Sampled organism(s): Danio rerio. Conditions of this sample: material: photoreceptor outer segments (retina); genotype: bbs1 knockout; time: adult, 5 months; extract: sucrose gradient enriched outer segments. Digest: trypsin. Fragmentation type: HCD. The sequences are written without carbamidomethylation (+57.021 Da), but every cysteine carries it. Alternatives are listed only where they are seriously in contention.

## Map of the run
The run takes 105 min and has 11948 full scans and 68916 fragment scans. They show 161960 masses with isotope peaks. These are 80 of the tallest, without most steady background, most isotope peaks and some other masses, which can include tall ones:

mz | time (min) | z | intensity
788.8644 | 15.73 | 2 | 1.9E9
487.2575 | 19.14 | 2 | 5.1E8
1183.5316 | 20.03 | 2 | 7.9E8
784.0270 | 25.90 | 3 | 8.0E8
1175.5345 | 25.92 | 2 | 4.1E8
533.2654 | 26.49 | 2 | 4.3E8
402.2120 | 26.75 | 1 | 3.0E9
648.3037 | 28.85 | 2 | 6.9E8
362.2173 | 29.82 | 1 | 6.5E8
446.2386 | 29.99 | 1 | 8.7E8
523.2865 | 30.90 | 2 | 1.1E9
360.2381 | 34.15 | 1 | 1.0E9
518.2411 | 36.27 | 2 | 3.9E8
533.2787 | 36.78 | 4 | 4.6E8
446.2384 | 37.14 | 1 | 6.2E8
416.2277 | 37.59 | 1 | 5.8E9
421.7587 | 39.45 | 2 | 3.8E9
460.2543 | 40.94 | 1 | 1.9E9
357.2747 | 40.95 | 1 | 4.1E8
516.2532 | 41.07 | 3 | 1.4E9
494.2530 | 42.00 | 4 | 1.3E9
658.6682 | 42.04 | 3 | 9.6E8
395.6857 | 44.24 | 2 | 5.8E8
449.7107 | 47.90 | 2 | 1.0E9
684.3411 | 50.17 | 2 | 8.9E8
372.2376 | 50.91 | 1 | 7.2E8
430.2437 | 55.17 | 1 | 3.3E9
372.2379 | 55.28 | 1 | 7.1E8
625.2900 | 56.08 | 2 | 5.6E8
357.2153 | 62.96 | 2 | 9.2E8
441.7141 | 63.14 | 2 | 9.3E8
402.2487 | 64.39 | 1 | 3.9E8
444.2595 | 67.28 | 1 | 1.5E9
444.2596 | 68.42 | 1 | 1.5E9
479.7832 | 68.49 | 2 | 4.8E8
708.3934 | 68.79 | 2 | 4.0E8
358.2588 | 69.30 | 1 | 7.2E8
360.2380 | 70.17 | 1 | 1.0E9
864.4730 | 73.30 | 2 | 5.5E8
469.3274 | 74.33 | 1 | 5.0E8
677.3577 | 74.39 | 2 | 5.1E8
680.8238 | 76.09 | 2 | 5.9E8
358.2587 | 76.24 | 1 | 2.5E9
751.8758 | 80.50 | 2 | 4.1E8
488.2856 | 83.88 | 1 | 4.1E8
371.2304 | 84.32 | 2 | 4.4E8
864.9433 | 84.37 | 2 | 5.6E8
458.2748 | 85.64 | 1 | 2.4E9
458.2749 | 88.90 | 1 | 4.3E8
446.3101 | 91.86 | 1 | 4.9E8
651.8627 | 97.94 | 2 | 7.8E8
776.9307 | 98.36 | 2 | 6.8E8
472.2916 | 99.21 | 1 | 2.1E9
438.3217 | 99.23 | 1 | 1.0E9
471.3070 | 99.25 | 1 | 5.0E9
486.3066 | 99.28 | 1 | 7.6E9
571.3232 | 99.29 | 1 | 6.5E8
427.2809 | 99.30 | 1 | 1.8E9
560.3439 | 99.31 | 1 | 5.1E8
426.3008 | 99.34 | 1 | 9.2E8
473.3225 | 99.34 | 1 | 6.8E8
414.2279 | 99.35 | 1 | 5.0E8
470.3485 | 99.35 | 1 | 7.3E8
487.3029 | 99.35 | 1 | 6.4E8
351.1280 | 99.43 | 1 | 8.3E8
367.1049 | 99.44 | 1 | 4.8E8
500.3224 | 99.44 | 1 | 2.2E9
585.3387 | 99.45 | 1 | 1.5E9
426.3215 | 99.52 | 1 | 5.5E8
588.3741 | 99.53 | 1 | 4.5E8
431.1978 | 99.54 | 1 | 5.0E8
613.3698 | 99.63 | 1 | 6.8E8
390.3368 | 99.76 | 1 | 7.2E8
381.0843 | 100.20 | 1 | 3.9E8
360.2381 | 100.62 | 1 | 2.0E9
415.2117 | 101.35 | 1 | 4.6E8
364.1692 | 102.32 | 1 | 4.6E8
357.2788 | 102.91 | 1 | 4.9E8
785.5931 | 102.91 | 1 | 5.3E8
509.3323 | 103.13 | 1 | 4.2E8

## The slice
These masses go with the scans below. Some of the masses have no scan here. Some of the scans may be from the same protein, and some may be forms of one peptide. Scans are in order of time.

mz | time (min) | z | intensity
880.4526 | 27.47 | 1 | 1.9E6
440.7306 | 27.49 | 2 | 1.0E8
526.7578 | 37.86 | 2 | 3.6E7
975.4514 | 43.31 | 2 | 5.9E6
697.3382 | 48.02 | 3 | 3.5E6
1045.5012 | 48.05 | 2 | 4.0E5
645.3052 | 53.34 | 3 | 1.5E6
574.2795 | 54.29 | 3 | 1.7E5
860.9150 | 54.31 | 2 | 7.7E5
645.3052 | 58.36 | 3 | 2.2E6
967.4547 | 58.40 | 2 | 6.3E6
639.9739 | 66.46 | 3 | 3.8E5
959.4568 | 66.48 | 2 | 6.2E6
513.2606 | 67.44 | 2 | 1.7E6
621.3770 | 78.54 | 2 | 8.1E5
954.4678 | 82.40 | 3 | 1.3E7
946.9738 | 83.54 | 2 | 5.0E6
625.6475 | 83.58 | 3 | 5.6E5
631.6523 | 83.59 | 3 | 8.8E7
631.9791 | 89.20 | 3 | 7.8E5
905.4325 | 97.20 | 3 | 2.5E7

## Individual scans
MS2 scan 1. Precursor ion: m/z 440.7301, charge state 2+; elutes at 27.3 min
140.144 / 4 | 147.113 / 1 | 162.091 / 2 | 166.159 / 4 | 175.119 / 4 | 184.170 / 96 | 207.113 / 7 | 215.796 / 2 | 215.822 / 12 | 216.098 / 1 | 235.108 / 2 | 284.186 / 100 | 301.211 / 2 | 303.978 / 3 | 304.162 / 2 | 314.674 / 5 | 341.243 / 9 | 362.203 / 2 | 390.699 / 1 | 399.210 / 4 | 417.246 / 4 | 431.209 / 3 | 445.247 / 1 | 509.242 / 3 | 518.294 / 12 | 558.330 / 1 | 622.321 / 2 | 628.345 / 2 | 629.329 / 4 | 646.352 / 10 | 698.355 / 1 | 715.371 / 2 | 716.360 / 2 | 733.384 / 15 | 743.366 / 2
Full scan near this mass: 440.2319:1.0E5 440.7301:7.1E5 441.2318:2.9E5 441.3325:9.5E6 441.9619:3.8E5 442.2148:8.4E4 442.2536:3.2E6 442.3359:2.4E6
Leading candidate: FSQTLER
Est. probability: 0.99
Could also be: none
Source protein: Isocitrate dehydrogenase [NADP] (idh2, Q7ZUP6)
Ion assignments: 175.12: y1; 207.11: a2; 235.11: b2; 304.16: y2; 314.67: y5-H2O++; 417.25: y3; 518.29: y4; 628.35: y5-H2O; 629.33: y5-NH3; 646.35: y5; 715.37: y6-H2O; 716.36: y6-NH3; 733.38: y6

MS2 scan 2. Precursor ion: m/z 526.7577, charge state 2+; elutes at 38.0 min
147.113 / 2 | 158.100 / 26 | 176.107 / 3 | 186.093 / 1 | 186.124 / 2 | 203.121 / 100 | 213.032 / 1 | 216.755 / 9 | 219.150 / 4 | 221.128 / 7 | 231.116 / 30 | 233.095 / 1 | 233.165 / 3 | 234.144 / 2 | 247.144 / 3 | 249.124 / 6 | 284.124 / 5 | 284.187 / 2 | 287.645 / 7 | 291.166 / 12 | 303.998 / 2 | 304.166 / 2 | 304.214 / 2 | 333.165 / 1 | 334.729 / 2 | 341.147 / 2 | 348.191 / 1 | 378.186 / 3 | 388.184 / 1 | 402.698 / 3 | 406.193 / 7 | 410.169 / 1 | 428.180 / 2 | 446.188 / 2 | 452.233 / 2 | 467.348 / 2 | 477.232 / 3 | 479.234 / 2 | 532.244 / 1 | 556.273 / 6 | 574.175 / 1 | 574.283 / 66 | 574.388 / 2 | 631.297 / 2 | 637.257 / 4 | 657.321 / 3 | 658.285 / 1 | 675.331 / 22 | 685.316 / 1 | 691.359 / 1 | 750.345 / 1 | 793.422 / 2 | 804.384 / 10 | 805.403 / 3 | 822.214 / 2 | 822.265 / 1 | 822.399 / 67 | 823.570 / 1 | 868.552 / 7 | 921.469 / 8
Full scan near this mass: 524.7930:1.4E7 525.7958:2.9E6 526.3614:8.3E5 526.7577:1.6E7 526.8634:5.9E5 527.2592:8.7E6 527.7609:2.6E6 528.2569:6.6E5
Leading candidate: MVFTPADGSK
Est. probability: 0.99
Could also be: none
Source protein: Isocitrate dehydrogenase [NADP] (idh2, Q7ZUP6)
Ion assignments: 147.11: y1; 203.12: a2; 219.15: internal-VF-CO; 221.13: internal-FT-CO; 231.12: b2; 234.14: y2; 247.14: internal-VF; 249.12: internal-FT; 284.12: internal-PAD; 287.65: y6++; 291.17: y3; 341.15: internal-PADG; 348.19: internal-VFT; 378.19: b3; 388.18: y4-H2O; 402.70: y8-H2O++; 406.19: y4; 428.18: internal-PADGS; 452.23: y9-H2O++; 477.23: y5; 479.23: b4; 556.27: y6-H2O; 574.28: y6; 657.32: y7-H2O; 675.33: y7; 804.38: y8-H2O; 822.40: y8; 921.47: y9

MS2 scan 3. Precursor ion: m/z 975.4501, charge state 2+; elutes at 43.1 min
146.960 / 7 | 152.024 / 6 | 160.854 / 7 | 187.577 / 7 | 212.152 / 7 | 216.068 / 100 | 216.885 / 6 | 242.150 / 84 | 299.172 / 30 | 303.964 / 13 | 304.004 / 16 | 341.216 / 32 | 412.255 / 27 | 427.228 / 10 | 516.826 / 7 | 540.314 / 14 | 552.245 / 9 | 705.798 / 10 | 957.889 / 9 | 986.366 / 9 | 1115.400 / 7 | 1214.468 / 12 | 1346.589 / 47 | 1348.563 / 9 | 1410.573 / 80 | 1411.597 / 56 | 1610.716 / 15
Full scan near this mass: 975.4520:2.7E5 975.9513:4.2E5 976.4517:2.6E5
Leading candidate: IQVAQPVVEM(ox)DGDEM(ox)TR
Est. probability: 0.99
Could also be: none
Source protein: Isocitrate dehydrogenase [NADP] (idh2, Q7ZUP6)
Ion assignments: 242.15: b2; 299.17: internal-QVA; 341.22: b3; 412.26: b4; 427.23: internal-QVAQ; 540.31: b5; 552.25: y4; 705.80: y12++; 1115.40: y9; 1214.47: y10; 1346.59: y12-CH4SO

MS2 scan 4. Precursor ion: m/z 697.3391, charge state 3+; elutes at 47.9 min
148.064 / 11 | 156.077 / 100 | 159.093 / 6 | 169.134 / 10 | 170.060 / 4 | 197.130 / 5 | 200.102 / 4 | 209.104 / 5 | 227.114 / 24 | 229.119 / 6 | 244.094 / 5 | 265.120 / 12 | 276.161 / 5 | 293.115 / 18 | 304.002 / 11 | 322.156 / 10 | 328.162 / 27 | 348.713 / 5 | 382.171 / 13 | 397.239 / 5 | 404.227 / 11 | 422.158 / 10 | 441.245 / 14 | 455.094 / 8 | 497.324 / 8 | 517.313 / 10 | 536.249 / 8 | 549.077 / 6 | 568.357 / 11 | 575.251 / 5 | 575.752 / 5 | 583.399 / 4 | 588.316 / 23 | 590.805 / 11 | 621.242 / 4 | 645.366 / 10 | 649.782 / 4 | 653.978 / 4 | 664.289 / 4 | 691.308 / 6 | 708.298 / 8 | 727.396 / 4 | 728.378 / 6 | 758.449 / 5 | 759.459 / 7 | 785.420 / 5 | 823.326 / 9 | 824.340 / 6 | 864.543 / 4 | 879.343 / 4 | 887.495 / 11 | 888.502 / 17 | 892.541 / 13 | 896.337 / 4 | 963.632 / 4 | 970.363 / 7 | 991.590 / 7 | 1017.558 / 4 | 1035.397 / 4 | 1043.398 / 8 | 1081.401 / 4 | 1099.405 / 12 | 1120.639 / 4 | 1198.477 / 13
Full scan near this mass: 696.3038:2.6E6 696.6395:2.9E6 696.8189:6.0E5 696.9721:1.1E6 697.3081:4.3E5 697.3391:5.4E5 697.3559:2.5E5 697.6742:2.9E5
Leading candidate: RIQVAQPVVEM(ox)DGDEMTR
Est. probability: 0.99
Could also be: none
Source protein: Isocitrate dehydrogenase [NADP] (idh2, Q7ZUP6)
Ion assignments: 348.71: b6++; 397.24: b7++; 497.32: b4; 536.25: y4; 568.36: b5; 708.30: y6; 823.33: y7; 864.54: a8; 892.54: b8; 970.36: y8; 991.59: b9; 1081.40: y9-H2O; 1099.41: y9; 1120.64: b10; 1198.48: y10

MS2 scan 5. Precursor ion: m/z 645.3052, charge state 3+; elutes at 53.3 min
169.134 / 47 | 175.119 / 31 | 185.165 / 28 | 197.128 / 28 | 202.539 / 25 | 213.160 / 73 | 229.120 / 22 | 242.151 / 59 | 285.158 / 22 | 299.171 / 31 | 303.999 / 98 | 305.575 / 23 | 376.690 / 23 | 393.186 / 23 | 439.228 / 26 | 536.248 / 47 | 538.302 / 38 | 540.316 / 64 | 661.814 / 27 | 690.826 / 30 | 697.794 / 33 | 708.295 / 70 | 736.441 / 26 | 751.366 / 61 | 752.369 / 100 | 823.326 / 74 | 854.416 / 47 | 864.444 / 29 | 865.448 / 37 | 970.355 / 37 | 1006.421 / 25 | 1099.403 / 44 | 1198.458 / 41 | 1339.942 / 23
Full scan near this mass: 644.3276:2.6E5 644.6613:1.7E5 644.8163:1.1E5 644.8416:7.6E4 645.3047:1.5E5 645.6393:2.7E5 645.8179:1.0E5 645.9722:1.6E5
Relative to scan 3, this peptide measures about 15.99 Da lighter. The peaks in common include scan 3's b2 and b5. Moved by the same mass, divided by the ion's charge: scan 3's y4 to 536.25, y9 to 1099.40, y10 to 1198.46, y12++ to 697.79.
Leading candidate: IQVAQPVVEM(ox)DGDEMTR
Est. probability: 0.99
Could also be: none
Source protein: Isocitrate dehydrogenase [NADP] (idh2, Q7ZUP6)
Ion assignments: 175.12: y1; 242.15: b2; 299.17: internal-QVA; 536.25: y4; 540.32: b5; 697.79: y12++; 708.30: y6; 736.44: b7; 823.33: y7; 970.36: y8; 1099.40: y9; 1198.46: y10

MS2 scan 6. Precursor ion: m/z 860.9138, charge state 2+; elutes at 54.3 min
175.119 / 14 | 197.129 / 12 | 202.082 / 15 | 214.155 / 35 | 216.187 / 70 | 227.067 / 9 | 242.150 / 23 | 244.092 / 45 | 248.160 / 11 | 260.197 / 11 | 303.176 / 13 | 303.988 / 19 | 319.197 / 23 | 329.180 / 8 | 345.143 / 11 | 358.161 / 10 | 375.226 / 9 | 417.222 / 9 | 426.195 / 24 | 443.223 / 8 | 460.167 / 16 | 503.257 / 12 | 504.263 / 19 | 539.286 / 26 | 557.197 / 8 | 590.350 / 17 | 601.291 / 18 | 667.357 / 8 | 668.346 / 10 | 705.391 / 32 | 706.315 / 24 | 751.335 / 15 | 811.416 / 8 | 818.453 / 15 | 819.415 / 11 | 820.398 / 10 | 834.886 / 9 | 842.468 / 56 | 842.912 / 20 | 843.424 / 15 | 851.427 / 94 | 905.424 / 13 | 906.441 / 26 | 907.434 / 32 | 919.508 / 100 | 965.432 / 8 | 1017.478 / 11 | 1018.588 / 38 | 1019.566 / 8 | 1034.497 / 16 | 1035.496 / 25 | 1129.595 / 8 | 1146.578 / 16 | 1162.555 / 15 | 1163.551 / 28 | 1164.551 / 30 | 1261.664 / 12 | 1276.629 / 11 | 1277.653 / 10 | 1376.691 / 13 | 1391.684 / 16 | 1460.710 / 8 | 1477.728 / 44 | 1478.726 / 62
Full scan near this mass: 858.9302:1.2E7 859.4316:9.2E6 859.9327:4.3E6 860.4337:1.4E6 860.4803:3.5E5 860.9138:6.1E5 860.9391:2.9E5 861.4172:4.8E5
Leading candidate: DQTDDQVTIDSAIATK
Est. probability: 0.99
Could also be: none
Source protein: Isocitrate dehydrogenase [NADP] (idh2, Q7ZUP6)
Ion assignments: 227.07: b2-NH3; 244.09: b2; 248.16: y2; 319.20: y3; 329.18: internal-QVT; 345.14: b3; 460.17: b4; 590.35: y6; 818.45: y8; 919.51: y9; 1261.66: y12; 1376.69: y13; 1460.71: y14-NH3; 1477.73: y14; 1478.73: y14 isotope

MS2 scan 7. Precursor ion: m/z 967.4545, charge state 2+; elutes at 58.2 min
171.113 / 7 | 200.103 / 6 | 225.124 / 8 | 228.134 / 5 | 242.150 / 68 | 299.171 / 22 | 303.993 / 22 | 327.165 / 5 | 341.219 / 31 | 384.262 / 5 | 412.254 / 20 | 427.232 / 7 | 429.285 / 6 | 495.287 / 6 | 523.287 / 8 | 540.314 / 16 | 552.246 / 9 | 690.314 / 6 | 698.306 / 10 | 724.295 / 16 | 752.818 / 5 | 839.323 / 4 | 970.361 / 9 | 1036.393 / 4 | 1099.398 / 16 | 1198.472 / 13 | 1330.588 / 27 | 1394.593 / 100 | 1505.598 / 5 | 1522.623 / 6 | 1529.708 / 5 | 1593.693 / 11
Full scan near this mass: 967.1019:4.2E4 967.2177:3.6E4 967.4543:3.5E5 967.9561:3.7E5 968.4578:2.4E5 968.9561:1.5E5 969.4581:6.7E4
Same neutral mass as scan 5, at another charge, but 5 min later. A modification may sit on another residue here, which would move the fragments between the two sites. Shared peaks include scan 5's b2, b5, y8, y9 and y10.
Leading candidate: IQVAQPVVEMDGDEM(ox)TR
Est. probability: 0.99
Could also be: none
Source protein: Isocitrate dehydrogenase [NADP] (idh2, Q7ZUP6)
Ion assignments: 171.11: internal-VA; 200.10: internal-AQ; 225.12: b2-NH3; 228.13: internal-QV; 242.15: b2; 299.17: internal-QVA; 341.22: b3; 384.26: a4; 412.25: b4; 427.23: internal-QVAQ; 523.29: b5-NH3; 540.31: b5; 552.25: y4; 724.30: y6; 752.82: y13-H2O++; 839.32: y7; 970.36: y8; 1099.40: y9; 1198.47: y10; 1330.59: y12-CH4SO; 1394.59: y12; 1593.69: y14

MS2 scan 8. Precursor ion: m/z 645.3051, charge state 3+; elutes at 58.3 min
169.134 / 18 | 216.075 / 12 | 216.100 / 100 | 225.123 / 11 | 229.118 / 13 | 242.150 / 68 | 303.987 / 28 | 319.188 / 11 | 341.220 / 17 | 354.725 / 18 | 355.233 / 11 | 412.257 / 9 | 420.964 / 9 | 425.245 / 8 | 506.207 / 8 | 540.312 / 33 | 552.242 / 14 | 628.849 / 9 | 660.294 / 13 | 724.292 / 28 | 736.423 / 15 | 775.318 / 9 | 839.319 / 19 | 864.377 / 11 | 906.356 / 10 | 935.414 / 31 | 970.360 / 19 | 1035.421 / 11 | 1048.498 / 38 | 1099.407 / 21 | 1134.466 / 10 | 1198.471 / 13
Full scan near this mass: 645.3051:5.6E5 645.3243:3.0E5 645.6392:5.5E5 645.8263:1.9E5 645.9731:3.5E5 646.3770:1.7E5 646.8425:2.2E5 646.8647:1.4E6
The same precursor as scan 5, but 5 min later. A modification may sit on another residue here, which would move the fragments between the two sites. The peaks in common include that scan's b2, b5, y8, y9 and y10.
Leading candidate: IQVAQPVVEMDGDEM(ox)TR
Est. probability: 0.99
Could also be: none
Source protein: Isocitrate dehydrogenase [NADP] (idh2, Q7ZUP6)
Ion assignments: 225.12: b2-NH3; 229.12: internal-VE; 242.15: b2; 341.22: b3; 412.26: b4; 540.31: b5; 552.24: y4; 660.29: y6-CH4SO; 724.29: y6; 736.42: b7; 775.32: y7-CH4SO; 839.32: y7; 906.36: y8-CH4SO; 970.36: y8; 1099.41: y9; 1134.47: y10-CH4SO; 1198.47: y10
Looks chimeric with: LQIACVVEDDK (2+), giving 355.23: b3; 506.21: y4; 864.38: y7; 935.41: y8; 1048.50: y9

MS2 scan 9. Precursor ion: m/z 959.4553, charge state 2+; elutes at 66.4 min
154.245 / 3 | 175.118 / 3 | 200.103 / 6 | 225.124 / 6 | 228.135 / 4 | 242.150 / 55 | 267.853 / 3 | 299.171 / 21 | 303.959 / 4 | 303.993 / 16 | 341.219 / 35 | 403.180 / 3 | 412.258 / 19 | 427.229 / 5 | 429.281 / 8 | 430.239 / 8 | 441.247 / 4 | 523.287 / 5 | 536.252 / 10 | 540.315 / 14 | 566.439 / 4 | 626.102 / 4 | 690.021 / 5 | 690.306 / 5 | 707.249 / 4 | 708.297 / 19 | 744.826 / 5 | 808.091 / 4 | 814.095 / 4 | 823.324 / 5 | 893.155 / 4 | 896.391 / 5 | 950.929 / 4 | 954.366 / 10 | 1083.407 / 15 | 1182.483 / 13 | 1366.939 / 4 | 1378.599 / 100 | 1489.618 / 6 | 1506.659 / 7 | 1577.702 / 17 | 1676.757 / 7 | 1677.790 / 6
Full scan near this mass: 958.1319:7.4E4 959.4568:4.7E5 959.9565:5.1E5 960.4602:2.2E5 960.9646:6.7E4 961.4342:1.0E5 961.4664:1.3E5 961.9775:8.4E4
Compared with scan 8, this peptide measures about 16.00 Da lighter. Shared peaks include that scan's b2, b3, b4 and b5. Shifted by that mass: scan 8's y4 to 536.25, y6 to 708.30, y7 to 823.32, y8 to 954.37, y9 to 1083.41.
Leading candidate: IQVAQPVVEMDGDEMTR
Est. probability: 0.99
Could also be: none
Source protein: Isocitrate dehydrogenase [NADP] (idh2, Q7ZUP6)
Ion assignments: 175.12: y1; 200.10: internal-AQ; 225.12: b2-NH3; 228.14: internal-QV; 242.15: b2; 299.17: internal-QVA; 341.22: b3; 412.26: b4; 427.23: internal-QVAQ; 523.29: b5-NH3; 536.25: y4; 540.32: b5; 708.30: y6; 744.83: y13-H2O++; 823.32: y7; 950.93: parent-NH3++; 954.37: y8; 1083.41: y9; 1182.48: y10; 1378.60: y12; 1489.62: y13-NH3; 1506.66: y13; 1577.70: y14; 1676.76: y15

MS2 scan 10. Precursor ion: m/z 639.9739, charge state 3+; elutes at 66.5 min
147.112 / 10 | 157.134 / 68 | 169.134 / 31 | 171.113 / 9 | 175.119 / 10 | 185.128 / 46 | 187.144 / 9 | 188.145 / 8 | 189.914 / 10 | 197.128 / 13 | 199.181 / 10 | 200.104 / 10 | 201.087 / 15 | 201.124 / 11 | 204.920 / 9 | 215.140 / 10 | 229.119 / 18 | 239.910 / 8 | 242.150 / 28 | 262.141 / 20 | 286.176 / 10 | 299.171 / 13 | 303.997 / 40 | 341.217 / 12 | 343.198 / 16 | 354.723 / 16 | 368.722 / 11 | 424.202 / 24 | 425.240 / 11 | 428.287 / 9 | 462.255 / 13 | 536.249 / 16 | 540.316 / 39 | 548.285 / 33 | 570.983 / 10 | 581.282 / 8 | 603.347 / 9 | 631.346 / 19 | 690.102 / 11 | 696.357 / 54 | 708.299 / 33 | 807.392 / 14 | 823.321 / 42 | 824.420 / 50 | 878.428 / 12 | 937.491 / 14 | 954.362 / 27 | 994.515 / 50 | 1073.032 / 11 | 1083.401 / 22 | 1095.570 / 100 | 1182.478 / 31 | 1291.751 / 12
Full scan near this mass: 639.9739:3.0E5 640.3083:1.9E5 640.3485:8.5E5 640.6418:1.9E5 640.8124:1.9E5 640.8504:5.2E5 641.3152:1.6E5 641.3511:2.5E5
Same neutral mass as scan 9, at another charge and at about the same time. The peaks in common include scan 9's b5, y1, y4, y6, y7, y8, y9 and y10.
Leading candidate: IQVAQPVVEMDGDEMTR
Est. probability: 0.99
Could also be: none
Source protein: Isocitrate dehydrogenase [NADP] (idh2, Q7ZUP6)
Ion assignments: 175.12: y1; 242.15: b2; 299.17: internal-QVA; 341.22: b3; 425.24: internal-PVVE; 536.25: y4; 540.32: b5; 708.30: y6; 823.32: y7; 954.36: y8; 1083.40: y9; 1095.57: b10; 1182.48: y10

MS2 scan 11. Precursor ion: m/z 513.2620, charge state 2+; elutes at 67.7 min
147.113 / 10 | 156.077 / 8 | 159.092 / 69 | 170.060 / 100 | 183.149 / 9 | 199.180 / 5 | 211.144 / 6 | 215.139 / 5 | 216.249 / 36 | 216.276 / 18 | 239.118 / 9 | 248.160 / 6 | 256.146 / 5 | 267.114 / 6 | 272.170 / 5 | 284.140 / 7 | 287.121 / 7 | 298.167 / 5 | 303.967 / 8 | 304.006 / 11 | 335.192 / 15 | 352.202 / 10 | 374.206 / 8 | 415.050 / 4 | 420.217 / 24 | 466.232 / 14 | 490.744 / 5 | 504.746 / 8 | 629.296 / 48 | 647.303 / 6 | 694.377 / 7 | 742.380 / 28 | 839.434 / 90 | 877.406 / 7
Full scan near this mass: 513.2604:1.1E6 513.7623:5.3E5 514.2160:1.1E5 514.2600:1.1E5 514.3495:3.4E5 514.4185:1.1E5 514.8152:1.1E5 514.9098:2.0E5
Leading candidate: WPLYMSTK
Est. probability: 0.99
Could also be: none
Source protein: Isocitrate dehydrogenase [NADP] (idh2, Q7ZUP6)
Ion assignments: 147.11: y1; 159.09: imm W; 183.15: internal-PL-CO; 211.14: internal-PL; 248.16: y2; 256.15: a2; 284.14: b2; 335.19: y3; 374.21: internal-PLY; 420.22: y7++; 466.23: y4; 504.75: parent-NH3++; 629.30: y5; 742.38: y6; 839.43: y7

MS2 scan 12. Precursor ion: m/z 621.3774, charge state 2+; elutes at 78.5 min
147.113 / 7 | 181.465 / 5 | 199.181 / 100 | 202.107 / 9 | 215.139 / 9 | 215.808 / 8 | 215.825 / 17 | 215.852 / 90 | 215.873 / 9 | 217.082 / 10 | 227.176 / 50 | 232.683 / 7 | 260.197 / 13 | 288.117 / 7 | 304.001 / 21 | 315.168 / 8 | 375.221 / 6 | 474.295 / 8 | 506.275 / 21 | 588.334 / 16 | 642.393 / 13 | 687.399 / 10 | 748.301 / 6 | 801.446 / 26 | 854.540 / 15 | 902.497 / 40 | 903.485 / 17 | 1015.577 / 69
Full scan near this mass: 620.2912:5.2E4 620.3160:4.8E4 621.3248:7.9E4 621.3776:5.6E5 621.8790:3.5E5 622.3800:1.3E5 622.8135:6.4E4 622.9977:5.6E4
Leading candidate: LILTNVNVDLK
Est. probability: 0.99
Could also be: none
Source protein: Isocitrate dehydrogenase [NADP] (idh2, Q7ZUP6)
Ion assignments: 147.11: y1; 199.18: a2; 215.14: internal-LT; 227.18: b2; 260.20: y2; 315.17: internal-TNV; 375.22: y3; 474.30: y4; 588.33: y5; 687.40: y6; 801.45: y7; 902.50: y8; 1015.58: y9

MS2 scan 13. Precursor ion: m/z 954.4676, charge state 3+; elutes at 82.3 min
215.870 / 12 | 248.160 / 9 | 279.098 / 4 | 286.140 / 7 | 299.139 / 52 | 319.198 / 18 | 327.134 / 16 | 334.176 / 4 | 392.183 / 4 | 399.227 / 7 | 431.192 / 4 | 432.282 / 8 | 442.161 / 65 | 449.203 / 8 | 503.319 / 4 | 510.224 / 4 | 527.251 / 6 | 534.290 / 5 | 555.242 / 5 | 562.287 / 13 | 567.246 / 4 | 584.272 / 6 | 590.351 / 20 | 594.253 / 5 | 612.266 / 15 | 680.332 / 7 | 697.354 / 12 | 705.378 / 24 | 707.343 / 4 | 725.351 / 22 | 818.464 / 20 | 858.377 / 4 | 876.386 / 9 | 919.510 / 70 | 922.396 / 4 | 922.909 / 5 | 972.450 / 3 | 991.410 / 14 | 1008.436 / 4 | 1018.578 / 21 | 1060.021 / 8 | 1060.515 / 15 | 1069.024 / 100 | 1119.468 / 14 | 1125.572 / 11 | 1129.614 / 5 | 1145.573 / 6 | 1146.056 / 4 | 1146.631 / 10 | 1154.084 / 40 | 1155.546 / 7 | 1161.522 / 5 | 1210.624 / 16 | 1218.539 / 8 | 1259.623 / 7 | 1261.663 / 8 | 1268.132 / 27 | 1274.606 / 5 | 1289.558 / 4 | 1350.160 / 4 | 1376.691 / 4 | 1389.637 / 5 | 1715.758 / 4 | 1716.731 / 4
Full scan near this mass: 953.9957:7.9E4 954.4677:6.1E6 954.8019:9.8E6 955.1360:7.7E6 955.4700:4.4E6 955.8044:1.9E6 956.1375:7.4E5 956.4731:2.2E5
Relative to scan 6, the neutral mass is about 1140.57 Da heavier. Recurring here: that scan's y2, y3, y6, y8, y9, y12 and y13.
Leading candidate: YYDLGLPYRDQTDDQVTIDSAIATK
Est. probability: 0.99
Could also be: none
Source protein: Isocitrate dehydrogenase [NADP] (idh2, Q7ZUP6)
Ion assignments: 248.16: y2; 279.10: internal-YD; 286.14: internal-DLG; 299.14: a2; 319.20: y3; 327.13: b2; 392.18: internal-YDL; 399.23: internal-DLGL; 432.28: y4; 442.16: b3; 449.20: internal-YDLG; 503.32: y5; 527.25: a4; 555.24: b4; 562.29: b9-H2O++; 584.27: a5; 590.35: y6; 594.25: b5-H2O; 612.27: b5; 680.33: y13-NH3++; 697.35: a6; 705.38: y7; 707.34: b6-H2O; 725.35: b6; 818.46: y8; 858.38: b14++; 919.51: y9; 1018.58: y10; 1060.02: y19-H2O++; 1060.52: y19-NH3++; 1069.02: y19++; 1125.57: y20++; 1129.61: y11-NH3; 1145.57: y21-NH3++; 1146.63: y11; 1154.08: y21++; 1210.62: y22++; 1259.62: y23-NH3++; 1261.66: y12; 1268.13: y23++; 1376.69: y13; 1715.76: b14

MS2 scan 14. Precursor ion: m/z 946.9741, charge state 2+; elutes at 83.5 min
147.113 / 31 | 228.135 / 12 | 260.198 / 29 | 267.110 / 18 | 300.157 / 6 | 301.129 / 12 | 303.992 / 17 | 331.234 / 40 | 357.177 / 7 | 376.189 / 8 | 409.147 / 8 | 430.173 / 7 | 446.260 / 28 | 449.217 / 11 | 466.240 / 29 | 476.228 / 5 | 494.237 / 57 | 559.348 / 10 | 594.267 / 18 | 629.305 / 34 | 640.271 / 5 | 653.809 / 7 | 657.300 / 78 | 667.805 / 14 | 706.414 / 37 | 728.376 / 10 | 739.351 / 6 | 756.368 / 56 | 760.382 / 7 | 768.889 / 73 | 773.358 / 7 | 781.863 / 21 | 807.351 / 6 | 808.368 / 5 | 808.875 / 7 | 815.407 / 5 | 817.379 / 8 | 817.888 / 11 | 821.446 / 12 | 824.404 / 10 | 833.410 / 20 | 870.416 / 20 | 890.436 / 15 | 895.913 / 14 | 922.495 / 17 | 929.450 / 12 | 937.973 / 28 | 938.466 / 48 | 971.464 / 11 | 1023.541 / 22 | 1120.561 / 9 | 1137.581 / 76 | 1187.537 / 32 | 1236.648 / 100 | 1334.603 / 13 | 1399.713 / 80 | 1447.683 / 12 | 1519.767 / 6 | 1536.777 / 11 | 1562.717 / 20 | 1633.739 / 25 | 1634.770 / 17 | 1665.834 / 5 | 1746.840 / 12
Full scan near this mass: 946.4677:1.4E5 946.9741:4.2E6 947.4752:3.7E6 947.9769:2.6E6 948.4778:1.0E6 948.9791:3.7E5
Leading candidate: LNEHYVNTTDFLDAIK
Est. probability: 0.99
Could also be: none
Source protein: Isocitrate dehydrogenase [NADP] (idh2, Q7ZUP6)
Ion assignments: 147.11: y1; 228.14: b2; 260.20: y2; 267.11: internal-EH; 300.16: internal-LDA; 301.13: internal-HY; 331.23: y3; 357.18: b3; 376.19: internal-DFL; 430.17: internal-EHY; 446.26: y4; 466.24: a4; 476.23: b4-H2O; 494.24: b4; 559.35: y5; 594.27: b10++; 629.31: a5; 640.27: b5-NH3; 657.30: b5; 667.81: b11++; 706.41: y6; 728.38: a6; 739.35: b6-NH3; 756.37: b6; 760.38: y13-NH3++; 768.89: y13++; 781.86: b13++; 808.37: b14-H2O++; 808.88: b14-NH3++; 817.38: b14++; 817.89: b14++ isotope; 821.45: y7; 824.40: y14-H2O++; 833.41: y14++; 870.42: b7; 890.44: y15++; 922.50: y8; 937.97: parent-H2O++; 938.47: parent-NH3++; 971.46: b8; 1023.54: y9; 1120.56: y10-NH3; 1137.58: y10; 1187.54: b10; 1236.65: y11; 1334.60: b11; 1399.71: y12; 1447.68: b12; 1536.78: y13; 1562.72: b13; 1633.74: b14; 1746.84: b15

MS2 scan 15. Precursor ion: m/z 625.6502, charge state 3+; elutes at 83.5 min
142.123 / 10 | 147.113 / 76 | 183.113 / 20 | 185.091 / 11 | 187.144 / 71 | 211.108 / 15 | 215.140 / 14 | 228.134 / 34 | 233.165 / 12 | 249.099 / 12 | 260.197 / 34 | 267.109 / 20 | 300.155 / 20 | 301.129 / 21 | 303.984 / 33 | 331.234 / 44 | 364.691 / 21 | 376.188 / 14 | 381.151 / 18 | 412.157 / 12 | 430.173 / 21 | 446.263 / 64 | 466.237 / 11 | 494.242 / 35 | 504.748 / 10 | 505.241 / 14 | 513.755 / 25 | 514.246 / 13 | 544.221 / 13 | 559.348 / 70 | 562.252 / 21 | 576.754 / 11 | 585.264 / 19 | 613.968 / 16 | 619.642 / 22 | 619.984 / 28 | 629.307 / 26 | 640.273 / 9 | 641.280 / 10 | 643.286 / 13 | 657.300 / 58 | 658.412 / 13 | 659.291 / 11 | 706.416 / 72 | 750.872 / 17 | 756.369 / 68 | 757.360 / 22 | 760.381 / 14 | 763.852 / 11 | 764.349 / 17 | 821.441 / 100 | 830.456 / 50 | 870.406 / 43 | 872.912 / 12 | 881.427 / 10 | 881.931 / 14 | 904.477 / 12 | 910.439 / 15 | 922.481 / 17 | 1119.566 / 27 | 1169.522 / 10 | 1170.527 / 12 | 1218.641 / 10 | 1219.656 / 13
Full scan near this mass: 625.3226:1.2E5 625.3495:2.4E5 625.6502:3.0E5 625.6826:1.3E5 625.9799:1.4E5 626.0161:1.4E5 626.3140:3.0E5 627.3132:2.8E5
Compared with scan 14, this peptide measures about 18.00 Da lighter. Shared peaks include scan 14's y1, y2, y3, y4, y5, y6, y7 and y8. Moved by the same mass, divided by the ion's charge: scan 14's b10 to 1169.52, b10++ to 585.26, y10 to 1119.57, y11 to 1218.64, y15++ to 881.43.
Leading candidate: LNEHYVNT(-h2o)TDFLDAIK
Est. probability: 0.50
Could also be: LNEHYVNTT(-h2o)DFLDAIK - 0.35
Positional isomers that this scan does not fully resolve.
Source protein: Isocitrate dehydrogenase [NADP] (idh2, Q7ZUP6)
Ion assignments, assuming the first: 147.11: y1; 185.09: internal-T(-h2o)T; 211.11: b2-NH3; 228.13: b2; 249.10: internal-EH-H2O; 260.20: y2; 267.11: internal-EH; 300.16: internal-LDA; 301.13: internal-HY; 331.23: y3; 376.19: internal-DFL; 381.15: internal-NEH; 430.17: internal-EHY; 446.26: y4; 494.24: b4; 559.35: y5; 576.75: b10-NH3++; 585.26: b10++; 619.64: parent-H2O+++; 629.31: a5; 640.27: b5-NH3; 657.30: b5; 706.42: y6; 750.87: y13-H2O++; 756.37: b6; 763.85: b13-H2O++; 764.35: b13-NH3++; 821.44: y7; 870.41: b7; 872.91: y15-NH3++; 881.43: y15++; 881.93: y15++ isotope; 904.48: y8-H2O; 922.48: y8; 1119.57: y10; 1169.52: b10; 1170.53: b10 isotope; 1218.64: y11

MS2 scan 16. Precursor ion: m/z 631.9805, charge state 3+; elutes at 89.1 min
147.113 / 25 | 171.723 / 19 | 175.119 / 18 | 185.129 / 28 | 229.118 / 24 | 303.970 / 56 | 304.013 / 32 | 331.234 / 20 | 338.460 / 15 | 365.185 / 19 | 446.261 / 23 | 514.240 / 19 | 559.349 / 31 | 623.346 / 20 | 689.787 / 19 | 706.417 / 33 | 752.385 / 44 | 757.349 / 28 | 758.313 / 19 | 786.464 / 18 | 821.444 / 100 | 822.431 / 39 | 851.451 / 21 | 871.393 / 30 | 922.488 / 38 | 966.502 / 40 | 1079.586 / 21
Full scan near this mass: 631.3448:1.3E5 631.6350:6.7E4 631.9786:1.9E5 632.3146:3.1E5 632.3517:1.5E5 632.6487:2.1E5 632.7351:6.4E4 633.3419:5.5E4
Relative to scan 14, this peptide measures about 0.99 Da heavier. Shared peaks include scan 14's y1, y3, y4, y5, y6, y7 and y8. Moved by the same mass: that scan's b2 to 229.12, b6 to 757.35, b7 to 871.39.
Leading candidate: LN(deam)EHYVNTTDFLDAIK
Est. probability: 0.95
Could also be: none
Source protein: Isocitrate dehydrogenase [NADP] (idh2, Q7ZUP6)
Ion assignments: 147.11: y1; 185.13: internal-AI; 229.12: b2; 331.23: y3; 446.26: y4; 514.24: internal-HYVN; 559.35: y5; 706.42: y6; 757.35: b6; 821.44: y7; 871.39: b7; 922.49: y8

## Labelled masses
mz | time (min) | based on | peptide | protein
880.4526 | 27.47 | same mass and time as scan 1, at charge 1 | FSQTLER | idh2
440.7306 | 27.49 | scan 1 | FSQTLER | idh2
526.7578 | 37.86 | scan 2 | MVFTPADGSK | idh2
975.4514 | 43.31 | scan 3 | IQVAQPVVEM(ox)DGDEM(ox)TR | idh2
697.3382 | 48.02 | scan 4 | RIQVAQPVVEM(ox)DGDEMTR | idh2
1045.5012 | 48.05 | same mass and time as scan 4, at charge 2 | RIQVAQPVVEM(ox)DGDEMTR | idh2
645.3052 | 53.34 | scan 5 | IQVAQPVVEM(ox)DGDEMTR | idh2
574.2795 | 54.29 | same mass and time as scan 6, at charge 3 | DQTDDQVTIDSAIATK | idh2
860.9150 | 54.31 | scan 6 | DQTDDQVTIDSAIATK | idh2
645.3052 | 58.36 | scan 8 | IQVAQPVVEMDGDEM(ox)TR | idh2
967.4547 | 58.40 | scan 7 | IQVAQPVVEMDGDEM(ox)TR | idh2
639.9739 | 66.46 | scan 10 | IQVAQPVVEMDGDEMTR | idh2
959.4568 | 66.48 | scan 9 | IQVAQPVVEMDGDEMTR | idh2
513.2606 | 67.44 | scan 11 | WPLYMSTK | idh2
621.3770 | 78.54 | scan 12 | LILTNVNVDLK | idh2
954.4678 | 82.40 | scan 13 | YYDLGLPYRDQTDDQVTIDSAIATK | idh2
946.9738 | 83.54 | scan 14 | LNEHYVNTTDFLDAIK | idh2
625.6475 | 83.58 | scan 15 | LNEHYVNT(-h2o)TDFLDAIK (site uncertain) | idh2
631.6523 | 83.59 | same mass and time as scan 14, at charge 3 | LNEHYVNTTDFLDAIK | idh2
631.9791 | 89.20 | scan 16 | LN(deam)EHYVNTTDFLDAIK | idh2
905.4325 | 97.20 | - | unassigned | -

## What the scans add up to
- Scans 1, 2, 3, 4, 5, 6, 7, 8, 9, 10, 11, 12, 13, 14, 15 and 16: 9 peptides of Isocitrate dehydrogenase [NADP] (idh2, Q7ZUP6). These scans cover residues 41-58, 68-103, 192-201, 242-249, 392-398 and 425-440 of its 449 residues.